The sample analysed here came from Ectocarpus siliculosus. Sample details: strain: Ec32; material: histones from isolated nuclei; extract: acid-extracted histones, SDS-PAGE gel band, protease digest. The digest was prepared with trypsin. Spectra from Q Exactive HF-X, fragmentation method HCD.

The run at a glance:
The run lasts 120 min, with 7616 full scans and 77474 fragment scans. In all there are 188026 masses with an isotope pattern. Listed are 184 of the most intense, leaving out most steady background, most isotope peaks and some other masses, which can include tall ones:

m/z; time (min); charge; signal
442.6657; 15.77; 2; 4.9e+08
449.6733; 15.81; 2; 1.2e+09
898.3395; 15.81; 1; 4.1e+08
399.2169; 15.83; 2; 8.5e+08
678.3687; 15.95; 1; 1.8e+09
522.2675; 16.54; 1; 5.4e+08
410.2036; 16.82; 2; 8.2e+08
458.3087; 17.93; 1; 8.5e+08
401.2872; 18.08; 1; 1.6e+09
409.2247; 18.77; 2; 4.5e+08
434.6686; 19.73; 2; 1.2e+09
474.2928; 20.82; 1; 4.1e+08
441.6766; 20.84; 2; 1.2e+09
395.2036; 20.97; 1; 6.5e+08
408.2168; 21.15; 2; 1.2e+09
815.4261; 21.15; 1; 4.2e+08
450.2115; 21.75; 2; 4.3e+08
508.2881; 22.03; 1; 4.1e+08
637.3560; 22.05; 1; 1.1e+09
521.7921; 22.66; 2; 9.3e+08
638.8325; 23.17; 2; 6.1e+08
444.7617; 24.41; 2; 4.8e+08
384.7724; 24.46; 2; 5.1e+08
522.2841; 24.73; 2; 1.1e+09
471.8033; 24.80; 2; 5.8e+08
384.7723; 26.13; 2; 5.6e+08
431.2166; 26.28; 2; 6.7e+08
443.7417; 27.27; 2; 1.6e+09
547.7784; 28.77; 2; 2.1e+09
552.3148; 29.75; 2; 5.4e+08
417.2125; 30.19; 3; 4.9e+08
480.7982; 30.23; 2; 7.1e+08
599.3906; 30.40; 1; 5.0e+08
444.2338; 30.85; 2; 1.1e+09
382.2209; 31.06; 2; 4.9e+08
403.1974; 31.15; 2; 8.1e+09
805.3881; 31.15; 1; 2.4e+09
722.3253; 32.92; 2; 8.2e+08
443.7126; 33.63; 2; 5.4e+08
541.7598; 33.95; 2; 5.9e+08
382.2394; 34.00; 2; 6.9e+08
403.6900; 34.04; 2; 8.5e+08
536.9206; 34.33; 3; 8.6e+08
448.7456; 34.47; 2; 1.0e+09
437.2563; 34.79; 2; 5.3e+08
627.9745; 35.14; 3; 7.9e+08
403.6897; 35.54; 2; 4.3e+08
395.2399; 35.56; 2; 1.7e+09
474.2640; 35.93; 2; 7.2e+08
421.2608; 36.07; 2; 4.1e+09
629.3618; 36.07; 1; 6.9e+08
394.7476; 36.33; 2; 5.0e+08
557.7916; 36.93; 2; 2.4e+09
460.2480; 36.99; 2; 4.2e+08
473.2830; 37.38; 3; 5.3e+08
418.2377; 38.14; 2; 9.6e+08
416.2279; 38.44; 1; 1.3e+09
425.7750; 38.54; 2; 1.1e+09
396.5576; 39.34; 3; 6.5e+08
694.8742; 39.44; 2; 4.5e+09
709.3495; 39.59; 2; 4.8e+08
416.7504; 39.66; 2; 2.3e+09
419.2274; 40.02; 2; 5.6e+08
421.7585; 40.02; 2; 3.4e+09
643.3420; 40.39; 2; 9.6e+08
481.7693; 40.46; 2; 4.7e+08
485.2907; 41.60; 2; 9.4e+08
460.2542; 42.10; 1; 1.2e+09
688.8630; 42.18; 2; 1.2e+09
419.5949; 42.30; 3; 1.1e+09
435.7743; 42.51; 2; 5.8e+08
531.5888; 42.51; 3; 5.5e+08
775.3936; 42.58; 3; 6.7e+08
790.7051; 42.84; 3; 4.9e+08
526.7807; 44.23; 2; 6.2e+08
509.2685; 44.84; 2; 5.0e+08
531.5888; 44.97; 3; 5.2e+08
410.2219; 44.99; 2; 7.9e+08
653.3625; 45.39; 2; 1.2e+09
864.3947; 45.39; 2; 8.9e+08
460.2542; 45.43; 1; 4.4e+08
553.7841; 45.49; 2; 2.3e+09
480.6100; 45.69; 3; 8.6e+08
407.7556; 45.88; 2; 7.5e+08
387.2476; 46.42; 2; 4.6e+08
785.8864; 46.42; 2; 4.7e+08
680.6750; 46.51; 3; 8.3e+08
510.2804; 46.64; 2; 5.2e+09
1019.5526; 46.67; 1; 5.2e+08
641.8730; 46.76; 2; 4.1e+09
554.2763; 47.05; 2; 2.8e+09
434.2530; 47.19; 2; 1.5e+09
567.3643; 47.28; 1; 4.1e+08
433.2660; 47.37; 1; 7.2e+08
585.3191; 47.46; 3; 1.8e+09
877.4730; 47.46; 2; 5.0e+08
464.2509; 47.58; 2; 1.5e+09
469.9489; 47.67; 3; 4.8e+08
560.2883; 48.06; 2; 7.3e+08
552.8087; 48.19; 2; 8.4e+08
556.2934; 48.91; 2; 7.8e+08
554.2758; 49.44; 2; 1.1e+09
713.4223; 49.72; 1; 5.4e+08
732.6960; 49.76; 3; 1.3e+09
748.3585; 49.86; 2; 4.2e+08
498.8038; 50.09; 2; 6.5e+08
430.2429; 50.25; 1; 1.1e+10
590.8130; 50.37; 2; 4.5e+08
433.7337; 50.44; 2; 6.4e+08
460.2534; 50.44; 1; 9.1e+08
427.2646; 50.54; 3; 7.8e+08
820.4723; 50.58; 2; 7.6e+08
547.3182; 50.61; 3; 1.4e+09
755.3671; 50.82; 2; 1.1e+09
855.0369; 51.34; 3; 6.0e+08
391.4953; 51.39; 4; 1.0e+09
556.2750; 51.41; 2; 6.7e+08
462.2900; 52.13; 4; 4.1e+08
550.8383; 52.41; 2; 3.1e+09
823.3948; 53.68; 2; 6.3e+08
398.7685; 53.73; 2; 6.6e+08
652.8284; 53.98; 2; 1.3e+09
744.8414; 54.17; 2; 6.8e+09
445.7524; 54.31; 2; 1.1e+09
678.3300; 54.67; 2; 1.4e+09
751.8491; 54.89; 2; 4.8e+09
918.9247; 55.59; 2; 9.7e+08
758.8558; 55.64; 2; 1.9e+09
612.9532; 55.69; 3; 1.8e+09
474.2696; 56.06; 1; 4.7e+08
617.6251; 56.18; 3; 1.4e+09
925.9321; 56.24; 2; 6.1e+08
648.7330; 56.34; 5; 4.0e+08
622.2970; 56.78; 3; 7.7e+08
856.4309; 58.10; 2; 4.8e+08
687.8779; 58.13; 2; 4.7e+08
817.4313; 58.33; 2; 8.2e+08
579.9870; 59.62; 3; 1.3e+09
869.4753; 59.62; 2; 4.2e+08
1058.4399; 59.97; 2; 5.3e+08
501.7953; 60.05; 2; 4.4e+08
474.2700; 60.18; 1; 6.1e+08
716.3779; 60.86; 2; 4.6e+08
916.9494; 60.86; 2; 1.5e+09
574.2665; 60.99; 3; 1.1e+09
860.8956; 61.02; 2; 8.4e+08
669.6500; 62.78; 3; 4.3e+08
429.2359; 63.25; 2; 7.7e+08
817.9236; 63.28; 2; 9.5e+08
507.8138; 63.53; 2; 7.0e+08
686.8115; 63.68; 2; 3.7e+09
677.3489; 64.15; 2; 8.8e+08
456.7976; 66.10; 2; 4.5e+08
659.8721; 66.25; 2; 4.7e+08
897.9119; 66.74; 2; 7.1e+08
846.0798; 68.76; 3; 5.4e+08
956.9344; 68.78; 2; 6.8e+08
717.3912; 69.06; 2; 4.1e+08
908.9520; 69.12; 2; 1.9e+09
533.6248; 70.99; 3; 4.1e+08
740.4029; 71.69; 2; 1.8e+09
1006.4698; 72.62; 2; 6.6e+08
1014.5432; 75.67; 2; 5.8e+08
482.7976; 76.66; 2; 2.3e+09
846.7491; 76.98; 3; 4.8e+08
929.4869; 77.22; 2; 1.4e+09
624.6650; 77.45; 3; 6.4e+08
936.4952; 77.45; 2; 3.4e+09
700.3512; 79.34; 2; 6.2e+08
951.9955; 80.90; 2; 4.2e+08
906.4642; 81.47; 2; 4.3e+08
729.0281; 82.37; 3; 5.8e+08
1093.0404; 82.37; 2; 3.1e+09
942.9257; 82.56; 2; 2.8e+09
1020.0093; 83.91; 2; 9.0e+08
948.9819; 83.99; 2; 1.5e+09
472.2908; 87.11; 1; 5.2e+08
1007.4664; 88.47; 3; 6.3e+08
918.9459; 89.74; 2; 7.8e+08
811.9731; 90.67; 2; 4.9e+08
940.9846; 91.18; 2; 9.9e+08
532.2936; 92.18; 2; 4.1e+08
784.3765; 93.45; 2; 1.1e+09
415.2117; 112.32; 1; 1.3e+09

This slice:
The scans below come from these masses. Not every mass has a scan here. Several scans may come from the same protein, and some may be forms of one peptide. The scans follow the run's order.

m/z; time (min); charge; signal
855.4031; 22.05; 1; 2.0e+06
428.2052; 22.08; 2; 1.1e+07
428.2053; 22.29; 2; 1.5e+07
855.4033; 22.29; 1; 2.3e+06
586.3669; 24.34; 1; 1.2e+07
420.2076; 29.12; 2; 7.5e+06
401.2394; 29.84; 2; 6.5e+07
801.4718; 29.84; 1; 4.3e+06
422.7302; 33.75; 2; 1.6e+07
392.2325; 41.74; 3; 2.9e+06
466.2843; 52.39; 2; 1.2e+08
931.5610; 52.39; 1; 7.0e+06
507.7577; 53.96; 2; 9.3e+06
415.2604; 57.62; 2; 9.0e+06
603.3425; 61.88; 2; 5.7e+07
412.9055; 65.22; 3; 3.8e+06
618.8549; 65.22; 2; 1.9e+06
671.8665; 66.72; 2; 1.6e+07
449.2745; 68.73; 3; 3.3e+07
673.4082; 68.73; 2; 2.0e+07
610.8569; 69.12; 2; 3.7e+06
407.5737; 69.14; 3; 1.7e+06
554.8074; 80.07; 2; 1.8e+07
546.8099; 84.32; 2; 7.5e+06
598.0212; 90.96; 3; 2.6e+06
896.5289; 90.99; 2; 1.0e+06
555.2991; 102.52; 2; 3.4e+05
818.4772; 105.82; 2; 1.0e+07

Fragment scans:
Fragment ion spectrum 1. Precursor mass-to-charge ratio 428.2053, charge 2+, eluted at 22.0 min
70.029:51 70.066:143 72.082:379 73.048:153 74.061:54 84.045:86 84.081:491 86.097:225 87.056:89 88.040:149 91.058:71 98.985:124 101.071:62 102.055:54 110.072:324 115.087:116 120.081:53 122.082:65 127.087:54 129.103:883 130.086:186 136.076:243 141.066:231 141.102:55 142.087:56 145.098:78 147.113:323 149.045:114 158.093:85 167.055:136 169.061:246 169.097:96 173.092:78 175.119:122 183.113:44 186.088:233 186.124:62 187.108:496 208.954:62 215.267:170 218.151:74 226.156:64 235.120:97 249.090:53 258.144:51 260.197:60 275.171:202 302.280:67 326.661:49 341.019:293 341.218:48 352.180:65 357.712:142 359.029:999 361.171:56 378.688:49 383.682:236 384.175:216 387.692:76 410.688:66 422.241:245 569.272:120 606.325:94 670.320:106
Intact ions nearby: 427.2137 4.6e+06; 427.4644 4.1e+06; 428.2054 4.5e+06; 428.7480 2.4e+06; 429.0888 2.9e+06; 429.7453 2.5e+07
Peptide: ANTM[+15.9949]FGAK (0.99)
Interpreted peaks: 129.103 (y1-18), 84.081 (immonium K-17), 147.113 (y1), 169.061 (b2-17), 422.241 (y4), 383.682 (y7-18^2), 186.088 (b2), 384.175 (y7-17^2), 275.171 (y3), 130.086 (y1-17), 569.272 (y5), 670.320 (y6), 606.325 (y6-64), 87.056 (immonium N), 158.093 (a2), 218.151 (y2), 74.061 (immonium T), 120.081 (immonium F), 258.144 (y3-17), 326.661 (y6-18^2)

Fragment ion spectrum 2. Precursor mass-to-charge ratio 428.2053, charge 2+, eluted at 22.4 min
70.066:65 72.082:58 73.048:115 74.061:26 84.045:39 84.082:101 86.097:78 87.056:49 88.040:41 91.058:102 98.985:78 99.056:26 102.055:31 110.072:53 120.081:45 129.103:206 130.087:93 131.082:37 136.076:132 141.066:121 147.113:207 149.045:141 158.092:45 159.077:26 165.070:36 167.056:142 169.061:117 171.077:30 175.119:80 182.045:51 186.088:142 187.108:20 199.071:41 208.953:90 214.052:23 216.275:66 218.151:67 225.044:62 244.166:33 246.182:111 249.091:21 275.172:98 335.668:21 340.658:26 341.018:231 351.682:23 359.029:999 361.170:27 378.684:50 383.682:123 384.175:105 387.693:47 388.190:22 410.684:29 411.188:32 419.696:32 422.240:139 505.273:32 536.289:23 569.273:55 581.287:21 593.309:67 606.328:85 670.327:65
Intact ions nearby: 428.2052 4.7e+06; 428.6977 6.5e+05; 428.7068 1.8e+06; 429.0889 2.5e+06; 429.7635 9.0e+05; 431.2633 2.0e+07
Same precursor as scan 1 and at about the same time. The peaks in common include scan 1's b2, y1, y2, y3, y4, y5 and y6.
Peptide: ANTM[+15.9949]FGAK (0.99)
Interpreted peaks: 147.113 (y1), 129.103 (y1-18), 186.088 (b2), 422.240 (y4), 383.682 (y7-18^2), 169.061 (b2-17), 384.175 (y7-17^2), 84.082 (immonium K-17), 275.172 (y3), 130.087 (y1-17), 606.328 (y6-64), 218.151 (y2), 670.327 (y6), 569.273 (y5), 87.056 (immonium N), 158.092 (a2), 120.081 (immonium F), 419.696 (prec-17^2), 74.061 (immonium T), 335.668 (y6^2)

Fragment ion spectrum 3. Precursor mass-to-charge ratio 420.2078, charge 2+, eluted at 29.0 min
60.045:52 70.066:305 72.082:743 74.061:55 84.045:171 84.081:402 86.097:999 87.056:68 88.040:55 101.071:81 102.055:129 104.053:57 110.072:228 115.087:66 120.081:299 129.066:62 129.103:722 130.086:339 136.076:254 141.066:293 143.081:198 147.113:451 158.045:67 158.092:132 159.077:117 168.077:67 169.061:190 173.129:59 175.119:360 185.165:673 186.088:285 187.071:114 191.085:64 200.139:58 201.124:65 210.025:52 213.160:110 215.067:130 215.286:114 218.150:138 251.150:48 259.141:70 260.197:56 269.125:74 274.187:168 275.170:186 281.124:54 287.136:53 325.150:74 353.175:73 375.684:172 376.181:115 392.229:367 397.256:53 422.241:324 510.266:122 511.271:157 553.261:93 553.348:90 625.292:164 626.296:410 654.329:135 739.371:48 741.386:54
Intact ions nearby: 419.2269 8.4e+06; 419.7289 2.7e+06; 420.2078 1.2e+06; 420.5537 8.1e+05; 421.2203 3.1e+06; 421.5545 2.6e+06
Against scan 1, the neutral mass is about 16.00 Da lighter. The peaks in common include that scan's b2, y1, y2, y3 and y4. Moved by the same mass: scan 1's y6 to 654.329.
Peptide: ANTMFGAK (0.99)
Interpreted peaks: 129.103 (y1-18), 147.113 (y1), 84.081 (immonium K-17), 130.086 (y1-17), 422.241 (y4), 120.081 (immonium F), 186.088 (b2), 169.061 (b2-17), 275.170 (y3), 375.684 (y7-18^2), 218.150 (y2), 654.329 (y6), 158.092 (a2), 269.125 (b3-18), 259.141 (a3), 87.056 (immonium N), 168.077 (b2-18), 201.124 (y2-17), 200.139 (y2-18), 104.053 (immonium M), 74.061 (immonium T), 287.136 (b3)

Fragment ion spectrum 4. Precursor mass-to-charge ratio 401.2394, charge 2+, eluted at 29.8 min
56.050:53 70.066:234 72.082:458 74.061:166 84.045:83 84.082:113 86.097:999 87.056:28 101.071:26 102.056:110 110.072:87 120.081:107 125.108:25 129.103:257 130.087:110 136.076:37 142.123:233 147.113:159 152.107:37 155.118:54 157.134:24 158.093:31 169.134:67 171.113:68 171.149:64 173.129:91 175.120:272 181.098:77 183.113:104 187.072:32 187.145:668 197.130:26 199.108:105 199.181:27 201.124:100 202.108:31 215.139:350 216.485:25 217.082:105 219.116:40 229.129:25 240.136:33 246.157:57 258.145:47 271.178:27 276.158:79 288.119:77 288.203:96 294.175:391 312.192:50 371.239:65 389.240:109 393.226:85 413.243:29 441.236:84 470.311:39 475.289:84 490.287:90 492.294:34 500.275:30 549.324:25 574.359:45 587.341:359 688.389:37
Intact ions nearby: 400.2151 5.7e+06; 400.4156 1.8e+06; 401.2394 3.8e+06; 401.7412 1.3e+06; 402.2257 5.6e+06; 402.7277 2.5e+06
Peptide: ITPTLEK (0.99)
Interpreted peaks: 86.097 (immonium L/I), 187.145 (a2), 294.175 (y5^2), 587.341 (y5), 215.139 (b2), 129.103 (y1-18), 70.066 (immonium P), 74.061 (immonium T), 147.113 (y1), 84.082 (immonium K-17), 130.087 (y1-17), 102.056 (immonium E), 389.240 (y3), 199.108 (int. TP), 490.287 (y4), 441.236 (int. PTLE), 84.045 (immonium E-18), 276.158 (y2), 181.098 (int. TP-18), 171.113 (int. TP-28), 312.192 (b3), 258.145 (y2-18), 688.389 (y6), 413.243 (b4), 197.130 (b2-18)

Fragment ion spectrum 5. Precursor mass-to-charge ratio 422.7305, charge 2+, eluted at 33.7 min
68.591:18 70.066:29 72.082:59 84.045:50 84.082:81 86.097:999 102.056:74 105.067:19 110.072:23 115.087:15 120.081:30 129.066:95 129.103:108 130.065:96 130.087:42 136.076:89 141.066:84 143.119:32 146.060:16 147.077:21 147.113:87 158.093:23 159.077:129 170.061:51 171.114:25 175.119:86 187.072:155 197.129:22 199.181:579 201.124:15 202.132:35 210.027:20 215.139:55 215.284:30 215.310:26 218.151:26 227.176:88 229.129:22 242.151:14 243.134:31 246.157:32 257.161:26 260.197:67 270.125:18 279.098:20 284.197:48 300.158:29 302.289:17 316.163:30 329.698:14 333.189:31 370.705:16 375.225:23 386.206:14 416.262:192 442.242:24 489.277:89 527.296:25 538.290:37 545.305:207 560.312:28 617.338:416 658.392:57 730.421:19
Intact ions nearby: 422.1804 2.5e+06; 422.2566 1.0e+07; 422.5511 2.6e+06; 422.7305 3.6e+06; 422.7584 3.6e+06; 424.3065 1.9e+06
Peptide: GEIEGLAR (0.98)
Interpreted peaks: 86.097 (immonium L/I), 545.305 (y5), 416.262 (y4), 187.072 (b2), 159.077 (a2), 175.119 (y1), 102.056 (immonium E), 658.392 (y6), 84.045 (immonium E-18), 246.157 (y2), 300.158 (b3), 527.296 (y5-18), 158.093 (y1-17), 229.129 (y2-17), 329.698 (y6^2), 242.151 (int. GLA)
Probable second peptide in the scan: LIGAGVTGR, charge 2, m/z 422.26; its peaks: 227.176 (b2), 284.197 (b3), 333.189 (y3), 489.277 (y5), 617.338 (y7), 730.421 (y8)

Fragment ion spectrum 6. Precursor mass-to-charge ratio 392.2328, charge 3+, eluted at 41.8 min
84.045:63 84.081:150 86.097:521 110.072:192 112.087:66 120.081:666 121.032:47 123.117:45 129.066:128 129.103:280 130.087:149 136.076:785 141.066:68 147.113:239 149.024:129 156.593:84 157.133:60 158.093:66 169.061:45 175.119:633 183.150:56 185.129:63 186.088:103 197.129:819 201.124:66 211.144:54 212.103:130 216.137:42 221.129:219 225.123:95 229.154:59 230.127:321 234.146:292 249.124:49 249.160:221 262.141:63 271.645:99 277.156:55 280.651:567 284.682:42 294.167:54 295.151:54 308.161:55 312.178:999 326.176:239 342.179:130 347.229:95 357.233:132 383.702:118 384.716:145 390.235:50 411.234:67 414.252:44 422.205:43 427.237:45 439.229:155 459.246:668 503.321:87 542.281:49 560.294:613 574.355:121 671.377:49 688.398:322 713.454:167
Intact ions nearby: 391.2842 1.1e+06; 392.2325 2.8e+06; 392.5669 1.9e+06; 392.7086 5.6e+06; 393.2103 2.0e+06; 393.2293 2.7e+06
Peptide: YLANPLIKDK (0.99)
Interpreted peaks: 136.076 (immonium Y), 86.097 (immonium L/I), 129.103 (y1-18), 147.113 (y1), 249.160 (a2), 713.454 (y6), 84.081 (immonium K-17), 130.087 (y1-17), 357.233 (y6^2), 503.321 (y4), 262.141 (y2), 277.156 (b2), 390.235 (y3), 414.252 (y7^2)

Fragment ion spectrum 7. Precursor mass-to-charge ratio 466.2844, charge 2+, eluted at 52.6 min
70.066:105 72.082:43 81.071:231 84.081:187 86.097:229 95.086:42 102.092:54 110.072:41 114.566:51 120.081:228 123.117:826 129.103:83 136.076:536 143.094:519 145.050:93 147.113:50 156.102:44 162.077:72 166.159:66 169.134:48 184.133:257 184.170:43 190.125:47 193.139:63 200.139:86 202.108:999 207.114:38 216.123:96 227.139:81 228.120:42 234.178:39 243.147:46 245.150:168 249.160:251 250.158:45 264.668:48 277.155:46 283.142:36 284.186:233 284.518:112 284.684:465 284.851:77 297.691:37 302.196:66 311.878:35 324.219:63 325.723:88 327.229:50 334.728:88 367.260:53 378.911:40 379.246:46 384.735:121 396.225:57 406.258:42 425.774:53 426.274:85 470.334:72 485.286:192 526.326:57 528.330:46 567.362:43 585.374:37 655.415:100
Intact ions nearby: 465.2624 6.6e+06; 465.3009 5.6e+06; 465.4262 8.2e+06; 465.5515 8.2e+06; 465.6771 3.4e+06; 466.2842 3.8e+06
Relative to scan 6, the neutral mass is about 243.12 Da lighter. Shared peaks include that scan's b2 and y1. Shifted by that mass: scan 6's y6 to 470.334 (y4 here).
Peptide: YLANPLIK (0.90)
Interpreted peaks: 136.076 (immonium Y), 249.160 (a2), 86.097 (immonium L/I), 84.081 (immonium K-17), 70.066 (immonium P), 655.415 (y6), 129.103 (y1-18), 470.334 (y4), 147.113 (y1), 277.155 (b2)

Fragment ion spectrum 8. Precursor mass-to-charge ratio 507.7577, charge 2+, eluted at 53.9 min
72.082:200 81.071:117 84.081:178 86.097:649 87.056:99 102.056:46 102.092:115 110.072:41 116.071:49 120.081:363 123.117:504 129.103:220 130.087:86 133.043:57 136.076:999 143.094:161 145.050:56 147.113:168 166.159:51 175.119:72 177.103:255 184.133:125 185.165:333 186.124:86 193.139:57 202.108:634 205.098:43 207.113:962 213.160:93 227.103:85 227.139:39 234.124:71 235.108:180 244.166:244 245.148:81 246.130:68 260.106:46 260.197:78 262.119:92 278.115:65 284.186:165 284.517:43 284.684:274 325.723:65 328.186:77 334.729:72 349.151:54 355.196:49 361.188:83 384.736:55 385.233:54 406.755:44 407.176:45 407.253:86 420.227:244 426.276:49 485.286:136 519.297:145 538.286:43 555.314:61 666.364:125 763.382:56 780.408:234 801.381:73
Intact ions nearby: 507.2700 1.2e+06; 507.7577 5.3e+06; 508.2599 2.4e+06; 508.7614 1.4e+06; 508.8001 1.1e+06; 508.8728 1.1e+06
Peptide: AYNFVC[+57.0215]LK (0.99)
Interpreted peaks: 136.076 (immonium Y), 207.113 (a2), 86.097 (immonium L/I), 120.081 (immonium F), 420.227 (y3), 780.408 (y6), 129.103 (y1-18), 72.082 (immonium V), 235.108 (b2), 84.081 (immonium K-17), 147.113 (y1), 519.297 (y4), 666.364 (y5), 87.056 (immonium N), 262.119 (int. NF), 130.087 (y1-17), 361.188 (int. NFV), 260.197 (y2), 234.124 (int. NF-28), 278.115 (int. YN), 133.043 (immonium C(cam)), 763.382 (y6-17), 349.151 (b3), 260.106 (int. VC[+57.0215]), 407.176 (int. FVC[+57.0215])

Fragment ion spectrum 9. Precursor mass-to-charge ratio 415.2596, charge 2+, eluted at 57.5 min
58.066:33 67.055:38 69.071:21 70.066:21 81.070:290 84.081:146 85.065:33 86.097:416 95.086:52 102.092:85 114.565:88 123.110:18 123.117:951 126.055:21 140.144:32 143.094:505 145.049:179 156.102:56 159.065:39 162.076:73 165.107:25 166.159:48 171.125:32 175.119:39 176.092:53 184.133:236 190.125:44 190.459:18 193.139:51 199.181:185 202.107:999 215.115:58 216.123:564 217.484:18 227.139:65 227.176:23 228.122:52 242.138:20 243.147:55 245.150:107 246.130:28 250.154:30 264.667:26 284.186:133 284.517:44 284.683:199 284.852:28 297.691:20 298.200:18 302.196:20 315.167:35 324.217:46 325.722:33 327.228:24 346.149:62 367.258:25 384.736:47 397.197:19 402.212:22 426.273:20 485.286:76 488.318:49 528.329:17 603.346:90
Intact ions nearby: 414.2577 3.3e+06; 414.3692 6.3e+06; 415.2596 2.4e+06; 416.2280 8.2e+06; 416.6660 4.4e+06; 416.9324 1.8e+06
Peptide: IIDLSLR (0.80) or other (0.20)
Interpreted peaks: 86.097 (immonium L/I), 199.181 (a2), 603.346 (y5), 488.318 (y4), 175.119 (y1), 227.176 (b2)

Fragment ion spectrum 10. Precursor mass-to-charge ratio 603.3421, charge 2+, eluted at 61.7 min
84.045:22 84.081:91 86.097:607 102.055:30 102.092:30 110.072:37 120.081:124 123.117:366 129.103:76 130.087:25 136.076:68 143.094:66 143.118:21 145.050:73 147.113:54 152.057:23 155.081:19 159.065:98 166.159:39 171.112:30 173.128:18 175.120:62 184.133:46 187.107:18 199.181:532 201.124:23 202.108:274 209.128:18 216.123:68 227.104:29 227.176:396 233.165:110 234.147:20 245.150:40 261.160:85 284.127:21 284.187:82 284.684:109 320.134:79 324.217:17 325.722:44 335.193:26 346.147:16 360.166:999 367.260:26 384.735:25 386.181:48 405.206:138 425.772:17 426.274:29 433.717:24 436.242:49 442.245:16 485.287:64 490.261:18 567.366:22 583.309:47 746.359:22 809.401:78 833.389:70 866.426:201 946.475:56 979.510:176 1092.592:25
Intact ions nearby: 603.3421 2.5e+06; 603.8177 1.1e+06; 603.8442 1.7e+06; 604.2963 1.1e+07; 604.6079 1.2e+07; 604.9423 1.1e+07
Peptide: ILLGPEFTTSK (0.99)
Interpreted peaks: 86.097 (immonium L/I), 199.181 (a2), 227.176 (b2), 866.426 (y8), 979.510 (y9), 405.206 (y7^2), 120.081 (immonium F), 84.081 (immonium K-17), 809.401 (y7), 129.103 (y1-18), 147.113 (y1), 436.242 (y4), 583.309 (y5), 102.055 (immonium E), 171.112 (int. LG), 227.104 (int. PE), 335.193 (y3), 130.087 (y1-17), 1092.592 (y10), 433.717 (y8^2), 84.045 (immonium E-18), 143.118 (int. LG-28), 234.147 (y2), 155.081 (int. GP), 490.261 (y9^2)

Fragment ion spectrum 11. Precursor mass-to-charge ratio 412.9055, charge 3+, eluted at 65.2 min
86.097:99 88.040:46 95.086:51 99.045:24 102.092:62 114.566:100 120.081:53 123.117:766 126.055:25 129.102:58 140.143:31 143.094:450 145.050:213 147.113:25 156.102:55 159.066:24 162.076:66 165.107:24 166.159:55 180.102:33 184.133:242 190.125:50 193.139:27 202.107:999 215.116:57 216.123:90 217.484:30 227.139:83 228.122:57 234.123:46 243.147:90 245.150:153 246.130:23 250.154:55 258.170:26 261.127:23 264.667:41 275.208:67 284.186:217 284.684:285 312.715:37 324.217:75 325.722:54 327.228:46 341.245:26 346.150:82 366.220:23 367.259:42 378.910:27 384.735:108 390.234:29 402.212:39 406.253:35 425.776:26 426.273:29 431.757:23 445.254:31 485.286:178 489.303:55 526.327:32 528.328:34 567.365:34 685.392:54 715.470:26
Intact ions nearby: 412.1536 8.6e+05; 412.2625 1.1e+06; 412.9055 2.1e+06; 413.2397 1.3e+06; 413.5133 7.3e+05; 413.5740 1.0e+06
Peptide: NFLM[+15.9949]LLVDKK (0.90)
Interpreted peaks: 86.097 (immonium L/I), 275.208 (y2), 129.102 (y1-18), 489.303 (y4), 120.081 (immonium F), 88.040 (immonium D), 234.123 (a2), 390.234 (y3), 715.470 (y6), 147.113 (y1), 431.757 (y7^2)

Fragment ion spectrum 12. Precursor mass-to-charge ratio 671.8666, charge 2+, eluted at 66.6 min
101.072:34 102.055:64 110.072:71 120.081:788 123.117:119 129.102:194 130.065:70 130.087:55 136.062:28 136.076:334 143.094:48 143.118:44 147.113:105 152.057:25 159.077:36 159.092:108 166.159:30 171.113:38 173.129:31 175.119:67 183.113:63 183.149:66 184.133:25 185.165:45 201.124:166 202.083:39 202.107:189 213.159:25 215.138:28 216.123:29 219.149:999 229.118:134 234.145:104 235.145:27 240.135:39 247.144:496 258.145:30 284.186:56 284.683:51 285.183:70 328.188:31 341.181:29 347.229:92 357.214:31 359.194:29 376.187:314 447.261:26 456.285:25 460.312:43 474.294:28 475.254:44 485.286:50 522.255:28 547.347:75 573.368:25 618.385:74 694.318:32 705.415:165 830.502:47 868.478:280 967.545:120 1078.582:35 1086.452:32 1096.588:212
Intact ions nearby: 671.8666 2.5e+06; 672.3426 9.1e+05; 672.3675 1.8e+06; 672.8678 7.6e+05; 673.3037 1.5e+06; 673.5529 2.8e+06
Peptide: FVEVYSASLLSK (0.99)
Interpreted peaks: 219.149 (a2), 120.081 (immonium F), 247.144 (b2), 136.076 (immonium Y), 376.187 (b3), 868.478 (y8), 1096.588 (y10), 129.102 (y1-18), 201.124 (int. SL), 705.415 (y7), 229.118 (int. VE), 967.545 (y9), 147.113 (y1), 234.145 (y2), 347.229 (y3), 547.347 (y5), 618.385 (y6), 102.055 (immonium E), 183.113 (int. SL-18), 130.087 (y1-17), 475.254 (b4), 460.312 (y4), 159.077 (int. SA), 1078.582 (y10-18), 173.129 (int. SL-28), 328.188 (int. VEV), 359.194 (int. SASL), 447.261 (a4)
Probable second peptide in the scan: KESYWYNDVGTVVVIDK, charge 3, m/z 672.34; its peaks: 258.145 (b2), 474.294 (y4), 694.318 (b5), 830.502 (y8), 1086.452 (b8)

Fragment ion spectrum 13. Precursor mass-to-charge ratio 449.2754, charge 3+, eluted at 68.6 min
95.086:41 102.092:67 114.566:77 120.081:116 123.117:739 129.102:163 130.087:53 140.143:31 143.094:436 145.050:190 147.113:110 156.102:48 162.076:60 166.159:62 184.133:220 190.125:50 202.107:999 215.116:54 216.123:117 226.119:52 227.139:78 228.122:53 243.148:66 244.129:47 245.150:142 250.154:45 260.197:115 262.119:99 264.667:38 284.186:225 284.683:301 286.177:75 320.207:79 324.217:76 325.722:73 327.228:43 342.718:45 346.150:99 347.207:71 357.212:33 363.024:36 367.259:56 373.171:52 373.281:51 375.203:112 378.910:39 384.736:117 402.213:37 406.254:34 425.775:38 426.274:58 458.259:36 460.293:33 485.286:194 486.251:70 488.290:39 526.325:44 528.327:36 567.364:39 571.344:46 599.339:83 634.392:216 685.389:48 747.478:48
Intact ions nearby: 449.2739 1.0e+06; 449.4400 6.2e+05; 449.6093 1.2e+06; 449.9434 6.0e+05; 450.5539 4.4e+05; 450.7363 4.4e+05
Peptide: IDKELLGGFIIK (0.90)
Interpreted peaks: 634.392 (y6), 129.102 (y1-18), 120.081 (immonium F), 260.197 (y2), 147.113 (y1), 599.339 (b5), 486.251 (b4), 130.087 (y1-17), 373.281 (y3), 747.478 (y7), 571.344 (a5), 458.259 (a4), 357.212 (b3)

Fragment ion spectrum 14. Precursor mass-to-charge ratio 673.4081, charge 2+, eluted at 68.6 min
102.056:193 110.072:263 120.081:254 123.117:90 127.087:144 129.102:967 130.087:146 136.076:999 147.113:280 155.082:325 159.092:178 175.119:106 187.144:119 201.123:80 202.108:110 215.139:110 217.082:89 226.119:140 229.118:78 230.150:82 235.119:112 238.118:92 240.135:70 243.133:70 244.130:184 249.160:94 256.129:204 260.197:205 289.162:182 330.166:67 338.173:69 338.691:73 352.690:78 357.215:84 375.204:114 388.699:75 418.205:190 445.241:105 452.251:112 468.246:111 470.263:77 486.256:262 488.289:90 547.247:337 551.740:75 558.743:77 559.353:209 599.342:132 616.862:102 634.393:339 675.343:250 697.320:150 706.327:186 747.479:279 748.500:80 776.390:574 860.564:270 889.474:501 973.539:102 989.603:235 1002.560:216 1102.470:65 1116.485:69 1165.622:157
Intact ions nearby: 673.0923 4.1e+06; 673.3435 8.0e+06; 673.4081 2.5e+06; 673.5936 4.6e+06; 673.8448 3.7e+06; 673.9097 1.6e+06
The same neutral mass as scan 13, at another charge and at about the same time. Recurring here: that scan's b3, b4, b5, y1, y2, y6 and y7.
Peptide: IDKELLGGFIIK (0.99)
Interpreted peaks: 129.102 (y1-18), 634.393 (y6), 147.113 (y1), 747.479 (y7), 860.564 (y8), 486.256 (b4), 120.081 (immonium F), 989.603 (y9), 559.353 (y10^2), 260.197 (y2), 102.056 (immonium E), 130.087 (y1-17), 599.342 (b5), 375.204 (int. LGGF), 468.246 (b4-18), 973.539 (b9), 616.862 (y11^2), 357.215 (b3), 201.123 (a2), 229.118 (b2)

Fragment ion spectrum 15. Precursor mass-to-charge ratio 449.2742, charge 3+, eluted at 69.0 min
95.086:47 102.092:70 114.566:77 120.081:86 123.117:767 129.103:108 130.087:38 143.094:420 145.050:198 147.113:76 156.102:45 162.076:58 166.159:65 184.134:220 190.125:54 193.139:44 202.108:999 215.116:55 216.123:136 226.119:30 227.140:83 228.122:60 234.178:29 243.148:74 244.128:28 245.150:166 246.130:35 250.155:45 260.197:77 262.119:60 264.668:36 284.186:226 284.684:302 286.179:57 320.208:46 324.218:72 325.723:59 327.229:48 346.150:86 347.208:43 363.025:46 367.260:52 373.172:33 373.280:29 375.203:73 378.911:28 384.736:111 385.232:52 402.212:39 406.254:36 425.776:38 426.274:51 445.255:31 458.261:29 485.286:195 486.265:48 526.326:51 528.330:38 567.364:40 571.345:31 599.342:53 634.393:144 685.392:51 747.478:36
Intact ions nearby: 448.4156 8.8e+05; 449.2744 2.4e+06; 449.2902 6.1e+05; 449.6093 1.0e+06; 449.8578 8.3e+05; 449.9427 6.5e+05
The same neutral mass as scan 14, in a different charge state and at about the same time. Recurring here: that scan's b5, y1, y2, y6 and y7.
Peptide: IDKELLGGFIIK (0.90)
Interpreted peaks: 634.393 (y6), 129.103 (y1-18), 120.081 (immonium F), 260.197 (y2), 147.113 (y1), 599.342 (b5), 130.087 (y1-17), 747.478 (y7), 571.345 (a5), 373.280 (y3)

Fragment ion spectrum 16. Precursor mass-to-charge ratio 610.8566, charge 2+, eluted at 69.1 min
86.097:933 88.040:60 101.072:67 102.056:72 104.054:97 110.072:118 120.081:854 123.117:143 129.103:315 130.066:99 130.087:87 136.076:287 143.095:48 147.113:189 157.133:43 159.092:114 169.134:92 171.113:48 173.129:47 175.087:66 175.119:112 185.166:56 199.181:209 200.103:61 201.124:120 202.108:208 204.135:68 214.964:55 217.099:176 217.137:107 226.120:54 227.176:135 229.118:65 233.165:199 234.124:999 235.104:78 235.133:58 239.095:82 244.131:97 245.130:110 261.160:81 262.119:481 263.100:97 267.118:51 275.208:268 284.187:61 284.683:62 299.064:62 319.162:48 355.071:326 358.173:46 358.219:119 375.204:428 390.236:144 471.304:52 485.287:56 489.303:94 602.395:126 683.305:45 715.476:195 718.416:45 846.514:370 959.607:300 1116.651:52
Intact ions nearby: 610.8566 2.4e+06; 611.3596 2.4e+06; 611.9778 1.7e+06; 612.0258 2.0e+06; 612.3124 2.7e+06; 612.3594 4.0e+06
Against scan 11, this peptide measures about 16.00 Da lighter. Recurring here: that scan's y1, y2, y3, y4 and y6.
Peptide: NFLMLLVDKK (0.99)
Interpreted peaks: 234.124 (a2), 86.097 (immonium L/I), 120.081 (immonium F), 262.119 (b2), 375.204 (b3), 846.514 (y7), 129.103 (y1-18), 959.607 (y8), 275.208 (y2), 199.181 (int. LL-28), 233.165 (int. FL-28), 715.476 (y6), 147.113 (y1), 390.236 (y3), 227.176 (int. LL), 602.395 (y5), 358.219 (int. LML), 104.054 (immonium M), 244.131 (int. DK), 489.303 (y4), 130.087 (y1-17), 261.160 (int. FL), 88.040 (immonium D), 471.304 (int. LMLL), 358.173 (b3-17)

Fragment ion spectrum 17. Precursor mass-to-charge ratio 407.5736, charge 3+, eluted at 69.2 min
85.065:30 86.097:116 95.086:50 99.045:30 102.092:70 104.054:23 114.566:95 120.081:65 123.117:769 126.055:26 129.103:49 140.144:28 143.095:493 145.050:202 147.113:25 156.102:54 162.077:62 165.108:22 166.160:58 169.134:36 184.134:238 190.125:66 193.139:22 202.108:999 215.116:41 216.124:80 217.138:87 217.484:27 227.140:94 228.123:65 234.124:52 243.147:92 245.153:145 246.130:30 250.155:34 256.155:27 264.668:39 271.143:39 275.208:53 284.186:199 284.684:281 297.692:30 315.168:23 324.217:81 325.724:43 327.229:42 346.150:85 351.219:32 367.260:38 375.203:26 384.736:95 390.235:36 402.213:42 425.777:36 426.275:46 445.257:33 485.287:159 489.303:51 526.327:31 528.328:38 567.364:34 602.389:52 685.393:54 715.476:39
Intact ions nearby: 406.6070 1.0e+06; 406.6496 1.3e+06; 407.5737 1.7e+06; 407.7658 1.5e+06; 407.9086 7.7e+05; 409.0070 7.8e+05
Same neutral mass as scan 16, at another charge and at about the same time. Shared peaks include that scan's b3, y1, y2, y3, y4, y5 and y6.
Peptide: NFLMLLVDKK (0.90)
Interpreted peaks: 245.153 (y4^2), 86.097 (immonium L/I), 120.081 (immonium F), 275.208 (y2), 602.389 (y5), 234.124 (a2), 489.303 (y4), 129.103 (y1-18), 715.476 (y6), 390.235 (y3), 375.203 (b3), 147.113 (y1), 104.054 (immonium M)

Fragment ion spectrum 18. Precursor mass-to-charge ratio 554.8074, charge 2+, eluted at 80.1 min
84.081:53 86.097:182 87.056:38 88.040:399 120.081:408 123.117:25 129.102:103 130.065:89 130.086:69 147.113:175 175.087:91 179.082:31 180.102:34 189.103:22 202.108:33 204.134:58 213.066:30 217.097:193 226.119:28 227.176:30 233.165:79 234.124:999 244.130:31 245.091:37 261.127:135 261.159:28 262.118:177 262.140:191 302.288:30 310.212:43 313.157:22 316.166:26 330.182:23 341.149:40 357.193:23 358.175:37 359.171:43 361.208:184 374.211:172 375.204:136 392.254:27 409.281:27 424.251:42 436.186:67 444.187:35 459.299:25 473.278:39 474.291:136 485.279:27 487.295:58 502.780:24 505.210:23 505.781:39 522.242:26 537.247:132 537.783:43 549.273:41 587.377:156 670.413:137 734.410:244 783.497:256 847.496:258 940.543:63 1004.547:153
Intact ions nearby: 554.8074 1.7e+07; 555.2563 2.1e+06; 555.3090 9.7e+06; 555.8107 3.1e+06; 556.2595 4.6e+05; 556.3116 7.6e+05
Against scan 11, the neutral mass is about 128.09 Da lighter. Recurring here: that scan's y1. Moved by the same mass: scan 11's y3 to 262.140 (y2 here), y4 to 361.208 (y3 here), y6 to 587.377 (y5 here).
Peptide: NFLM[+15.9949]LLVDK (0.99)
Interpreted peaks: 234.124 (a2), 120.081 (immonium F), 88.040 (immonium D), 847.496 (y7), 783.497 (y7-64), 734.410 (y6), 262.140 (y2), 361.208 (y3), 86.097 (immonium L/I), 262.118 (b2), 147.113 (y1), 374.211 (int. LM[+15.9949]L), 587.377 (y5), 670.413 (y6-64), 474.291 (y4), 375.204 (b3), 261.127 (int. LM[+15.9949]), 129.102 (y1-18), 233.165 (int. FL-28), 130.086 (y1-17), 487.295 (int. LM[+15.9949]LL), 84.081 (immonium K-17), 424.251 (y7^2), 473.278 (int. M[+15.9949]LLV), 87.056 (a1), 358.175 (b3-17), 245.091 (b2-17), 244.130 (y2-18), 227.176 (int. LL), 261.159 (int. FL), 392.254 (y7-64^2), 522.242 (b4), 505.210 (b4-17), 357.193 (b3-18)

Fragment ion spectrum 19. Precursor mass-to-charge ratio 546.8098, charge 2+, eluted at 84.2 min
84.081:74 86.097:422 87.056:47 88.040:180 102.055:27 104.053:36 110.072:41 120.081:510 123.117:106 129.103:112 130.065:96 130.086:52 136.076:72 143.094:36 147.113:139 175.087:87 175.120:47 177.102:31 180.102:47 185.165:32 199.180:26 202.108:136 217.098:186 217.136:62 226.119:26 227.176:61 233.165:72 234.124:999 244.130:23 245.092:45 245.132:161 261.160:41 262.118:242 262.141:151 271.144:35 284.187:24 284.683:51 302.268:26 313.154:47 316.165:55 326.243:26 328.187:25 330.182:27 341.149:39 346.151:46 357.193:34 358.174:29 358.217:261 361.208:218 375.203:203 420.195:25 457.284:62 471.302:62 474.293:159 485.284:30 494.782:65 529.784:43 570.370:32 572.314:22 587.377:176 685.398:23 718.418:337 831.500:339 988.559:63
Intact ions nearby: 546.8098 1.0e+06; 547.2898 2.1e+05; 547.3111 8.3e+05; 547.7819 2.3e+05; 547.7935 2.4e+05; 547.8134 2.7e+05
Against scan 18, this peptide measures about 16.00 Da lighter. Shared peaks include that scan's b2, b3, y1, y2, y3, y4 and y5. Shifted by that mass: scan 18's y6 to 718.418, y7 to 831.500.
Peptide: NFLMLLVDK (0.99)
Interpreted peaks: 234.124 (a2), 120.081 (immonium F), 86.097 (immonium L/I), 831.500 (y7), 718.418 (y6), 358.217 (int. LML), 262.118 (b2), 361.208 (y3), 375.203 (b3), 88.040 (immonium D), 587.377 (y5), 245.132 (int. LM), 474.293 (y4), 262.141 (y2), 147.113 (y1), 129.103 (y1-18), 84.081 (immonium K-17), 233.165 (int. FL-28), 217.136 (int. LM-28), 457.284 (int. MLLV), 471.302 (int. LMLL), 227.176 (int. LL), 130.086 (y1-17), 87.056 (a1), 245.092 (b2-17), 261.160 (int. FL), 104.053 (immonium M), 357.193 (b3-18), 358.174 (b3-17), 326.243 (int. LLV), 199.180 (int. LL-28), 328.187 (int. LVD), 244.130 (y2-18)

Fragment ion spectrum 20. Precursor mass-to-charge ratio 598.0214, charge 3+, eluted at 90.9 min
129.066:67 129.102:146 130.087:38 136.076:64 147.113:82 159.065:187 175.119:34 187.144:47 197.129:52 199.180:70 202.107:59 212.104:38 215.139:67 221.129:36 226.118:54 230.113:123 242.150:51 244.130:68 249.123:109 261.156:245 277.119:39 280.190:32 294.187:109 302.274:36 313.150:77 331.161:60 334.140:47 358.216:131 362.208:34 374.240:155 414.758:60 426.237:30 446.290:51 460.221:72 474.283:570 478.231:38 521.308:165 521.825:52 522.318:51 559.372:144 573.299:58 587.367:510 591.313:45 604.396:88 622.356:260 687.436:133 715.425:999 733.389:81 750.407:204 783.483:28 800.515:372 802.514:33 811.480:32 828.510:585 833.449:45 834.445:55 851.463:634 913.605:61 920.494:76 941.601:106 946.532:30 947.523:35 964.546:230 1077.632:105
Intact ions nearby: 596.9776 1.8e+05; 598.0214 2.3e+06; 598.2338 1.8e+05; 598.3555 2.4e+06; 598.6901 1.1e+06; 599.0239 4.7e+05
Peptide: RIGFIQIITQTFLNK (0.50) or RIGFLQIITQTFLNK (0.50)
I/L variants: identical fragment masses.
Interpreted peaks (first sequence): 715.425 (b6), 851.463 (y7), 828.510 (b7), 474.283 (b4), 587.367 (b5), 800.515 (a7), 622.356 (y5), 261.156 (y2), 964.546 (y8), 521.308 (y4), 374.240 (y3), 129.102 (y1-18), 559.372 (a5), 358.216 (b6^2), 230.113 (int. TQ), 294.187 (b5^2), 249.123 (int. TF), 941.601 (b8), 1077.632 (y9), 147.113 (y1), 733.389 (y6-17), 313.150 (int. TQT-18), 244.130 (y2-17), 215.139 (int. IT), 913.605 (a8), 331.161 (int. TQT), 414.758 (b7^2), 197.129 (int. IT-18), 521.825 (b9^2), 242.150 (int. IQ), 446.290 (a4), 187.144 (int. IT-28), 833.449 (y7-18), 478.231 (int. TQTF), 130.087 (y1-17), 212.104 (int. TQ-18), 221.129 (int. TF-28), 947.523 (y8-17), 362.208 (int. TFL), 811.480 (b7-17), 946.532 (y8-18), 426.237 (y7^2)

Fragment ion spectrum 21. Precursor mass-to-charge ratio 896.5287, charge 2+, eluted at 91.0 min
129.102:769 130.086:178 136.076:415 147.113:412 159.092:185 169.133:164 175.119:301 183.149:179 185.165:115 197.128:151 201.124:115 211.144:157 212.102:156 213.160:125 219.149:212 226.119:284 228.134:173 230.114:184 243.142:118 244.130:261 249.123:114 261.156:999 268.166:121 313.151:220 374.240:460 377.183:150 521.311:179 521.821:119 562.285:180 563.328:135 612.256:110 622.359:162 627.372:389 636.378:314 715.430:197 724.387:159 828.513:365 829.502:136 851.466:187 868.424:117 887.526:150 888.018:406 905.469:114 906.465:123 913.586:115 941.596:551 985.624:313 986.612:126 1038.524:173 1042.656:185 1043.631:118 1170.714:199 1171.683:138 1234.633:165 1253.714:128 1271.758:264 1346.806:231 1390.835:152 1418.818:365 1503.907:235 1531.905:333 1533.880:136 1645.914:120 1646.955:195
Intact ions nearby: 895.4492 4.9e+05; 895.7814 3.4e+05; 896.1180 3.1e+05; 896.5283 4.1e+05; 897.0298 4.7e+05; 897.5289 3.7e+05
Peptide: RIGFIQIITQTFLNK (0.50) or RIGFLQIITQTFLNK (0.50)
I/L variants: identical fragment masses.
Interpreted peaks (first sequence): 261.156 (y2), 129.102 (y1-18), 941.596 (b8), 374.240 (y3), 147.113 (y1), 888.018 (prec-17^2), 627.372 (b11-18^2), 828.513 (b7), 1418.818 (b12), 1531.905 (b13), 636.378 (b11^2), 1271.758 (b11), 244.130 (y2-17), 1503.907 (a13), 1170.714 (b10), 715.430 (b6), 851.466 (y7), 1042.656 (b9), 230.114 (int. TQ), 521.311 (y4), 130.086 (y1-17), 228.134 (int. LN), 622.359 (y5), 212.102 (int. TQ-18), 887.526 (prec-18^2), 377.183 (int. QTF), 521.821 (b9^2), 249.123 (int. TF)

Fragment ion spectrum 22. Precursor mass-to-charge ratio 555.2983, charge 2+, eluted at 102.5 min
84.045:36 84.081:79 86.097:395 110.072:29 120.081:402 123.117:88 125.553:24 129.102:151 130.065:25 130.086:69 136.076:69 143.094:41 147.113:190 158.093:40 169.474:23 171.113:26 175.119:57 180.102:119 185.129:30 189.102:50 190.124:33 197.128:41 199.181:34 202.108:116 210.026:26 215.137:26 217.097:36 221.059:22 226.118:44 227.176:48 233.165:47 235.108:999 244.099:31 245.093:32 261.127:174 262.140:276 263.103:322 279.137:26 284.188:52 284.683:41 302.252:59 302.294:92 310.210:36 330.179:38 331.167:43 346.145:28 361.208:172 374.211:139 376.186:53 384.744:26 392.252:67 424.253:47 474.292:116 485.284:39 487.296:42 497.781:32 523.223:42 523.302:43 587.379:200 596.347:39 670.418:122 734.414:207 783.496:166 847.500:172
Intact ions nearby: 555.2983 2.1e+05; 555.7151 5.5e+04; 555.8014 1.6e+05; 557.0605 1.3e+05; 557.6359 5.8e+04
Compared with scan 18, the neutral mass is about 0.98 Da heavier. Recurring here: that scan's y1, y2, y3, y4, y5, y6, y7 and y7^2. Moved by the same mass: scan 18's b2 to 263.103, b3 to 376.186, b4 to 523.223.
Peptide: N[+0.9840]FLM[+15.9949]LLVDK (0.99)
Interpreted peaks: 235.108 (a2), 120.081 (immonium F), 86.097 (immonium L/I), 263.103 (b2), 262.140 (y2), 734.414 (y6), 587.379 (y5), 147.113 (y1), 261.127 (int. LM[+15.9949]), 361.208 (y3), 847.500 (y7), 783.496 (y7-64), 129.102 (y1-18), 374.211 (int. LM[+15.9949]L), 670.418 (y6-64), 474.292 (y4), 84.081 (immonium K-17), 130.086 (y1-17), 392.252 (y7-64^2), 376.186 (b3), 227.176 (int. LL), 424.253 (y7^2), 523.302 (prec-64^2), 523.223 (b4), 487.296 (int. LM[+15.9949]LL), 199.181 (int. LL-28), 245.093 (b2-18), 497.781 (y8^2)

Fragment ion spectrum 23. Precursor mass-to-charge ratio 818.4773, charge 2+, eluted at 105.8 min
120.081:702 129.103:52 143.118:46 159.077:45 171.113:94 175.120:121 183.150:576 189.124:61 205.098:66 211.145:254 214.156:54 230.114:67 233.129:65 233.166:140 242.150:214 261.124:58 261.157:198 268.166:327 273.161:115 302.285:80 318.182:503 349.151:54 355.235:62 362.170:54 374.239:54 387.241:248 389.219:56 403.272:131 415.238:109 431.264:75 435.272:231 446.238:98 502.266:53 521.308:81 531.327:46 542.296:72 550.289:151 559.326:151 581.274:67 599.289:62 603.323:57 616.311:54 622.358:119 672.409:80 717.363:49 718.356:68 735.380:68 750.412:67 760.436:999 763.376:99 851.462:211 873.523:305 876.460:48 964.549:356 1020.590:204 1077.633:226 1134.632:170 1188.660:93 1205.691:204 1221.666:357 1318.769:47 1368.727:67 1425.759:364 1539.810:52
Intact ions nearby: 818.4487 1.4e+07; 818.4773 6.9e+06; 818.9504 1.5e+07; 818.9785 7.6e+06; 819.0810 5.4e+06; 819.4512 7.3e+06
Peptide: IGFIQIITQTFLNK (0.50) or IGFLQIITQTFLNK (0.50)
I/L variants: identical fragment masses.
Interpreted peaks (first sequence): 120.081 (immonium F), 318.182 (b3), 964.549 (y8), 1077.633 (y9), 851.462 (y7), 1205.691 (y10), 261.157 (y2), 559.326 (b5), 403.272 (a4), 622.358 (y5), 446.238 (int. GFIQ), 171.113 (b2), 1188.660 (y10-17), 521.308 (y4), 672.409 (b6), 431.264 (b4), 542.296 (b5-17), 750.412 (y6), 355.235 (int. IQI), 389.219 (int. FIQ), 374.239 (y3), 129.103 (y1-18), 1318.769 (y11), 531.327 (a5), 143.118 (a2)

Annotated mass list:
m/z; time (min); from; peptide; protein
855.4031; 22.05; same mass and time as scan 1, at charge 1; ANTM[+15.9949]FGAK; atpD
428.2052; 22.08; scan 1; ANTM[+15.9949]FGAK; atpD
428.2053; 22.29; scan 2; ANTM[+15.9949]FGAK; atpD
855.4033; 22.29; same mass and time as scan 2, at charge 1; ANTM[+15.9949]FGAK; atpD
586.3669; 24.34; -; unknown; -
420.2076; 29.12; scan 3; ANTMFGAK; atpD
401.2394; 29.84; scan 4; ITPTLEK; atpD
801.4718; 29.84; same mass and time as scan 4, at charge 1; ITPTLEK; atpD
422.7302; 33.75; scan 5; GEIEGLAR; atpD
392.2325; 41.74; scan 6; YLANPLIKDK; atpD
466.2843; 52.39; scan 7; YLANPLIK; atpD
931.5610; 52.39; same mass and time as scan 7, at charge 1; YLANPLIK; atpD
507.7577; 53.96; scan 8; AYNFVC[+57.0215]LK; atpD
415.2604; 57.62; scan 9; IIDLSLR (uncertain); atpD, if the peptide is right
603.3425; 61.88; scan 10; ILLGPEFTTSK; atpD
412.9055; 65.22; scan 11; NFLM[+15.9949]LLVDKK; atpD
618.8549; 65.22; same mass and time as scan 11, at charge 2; NFLM[+15.9949]LLVDKK; atpD
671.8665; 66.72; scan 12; FVEVYSASLLSK; atpD
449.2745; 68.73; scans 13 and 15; IDKELLGGFIIK; atpD
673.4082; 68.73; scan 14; IDKELLGGFIIK; atpD
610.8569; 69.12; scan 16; NFLMLLVDKK; atpD
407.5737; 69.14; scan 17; NFLMLLVDKK; atpD
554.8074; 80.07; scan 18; NFLM[+15.9949]LLVDK; atpD
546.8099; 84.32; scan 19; NFLMLLVDK; atpD
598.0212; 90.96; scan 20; RIGFIQIITQTFLNK (I or L uncertain); atpD
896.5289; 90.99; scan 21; RIGFIQIITQTFLNK (I or L uncertain); atpD
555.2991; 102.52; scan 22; N[+0.9840]FLM[+15.9949]LLVDK; atpD
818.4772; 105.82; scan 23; IGFIQIITQTFLNK (I or L uncertain); atpD

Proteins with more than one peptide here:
- Scans 1, 2, 3, 4, 5, 6, 7, 8, 10, 11, 12, 13, 14, 15, 16, 17, 18, 19, 20, 21, 22 and 23: 13 peptides of ATP synthase subunit delta, chloroplastic (atpD, D1J796). These scans cover residues 2-9, 53-69, 89-133, 145-155, 167-178 and 190-197 of its 205 residues. Scan 9 may belong here too.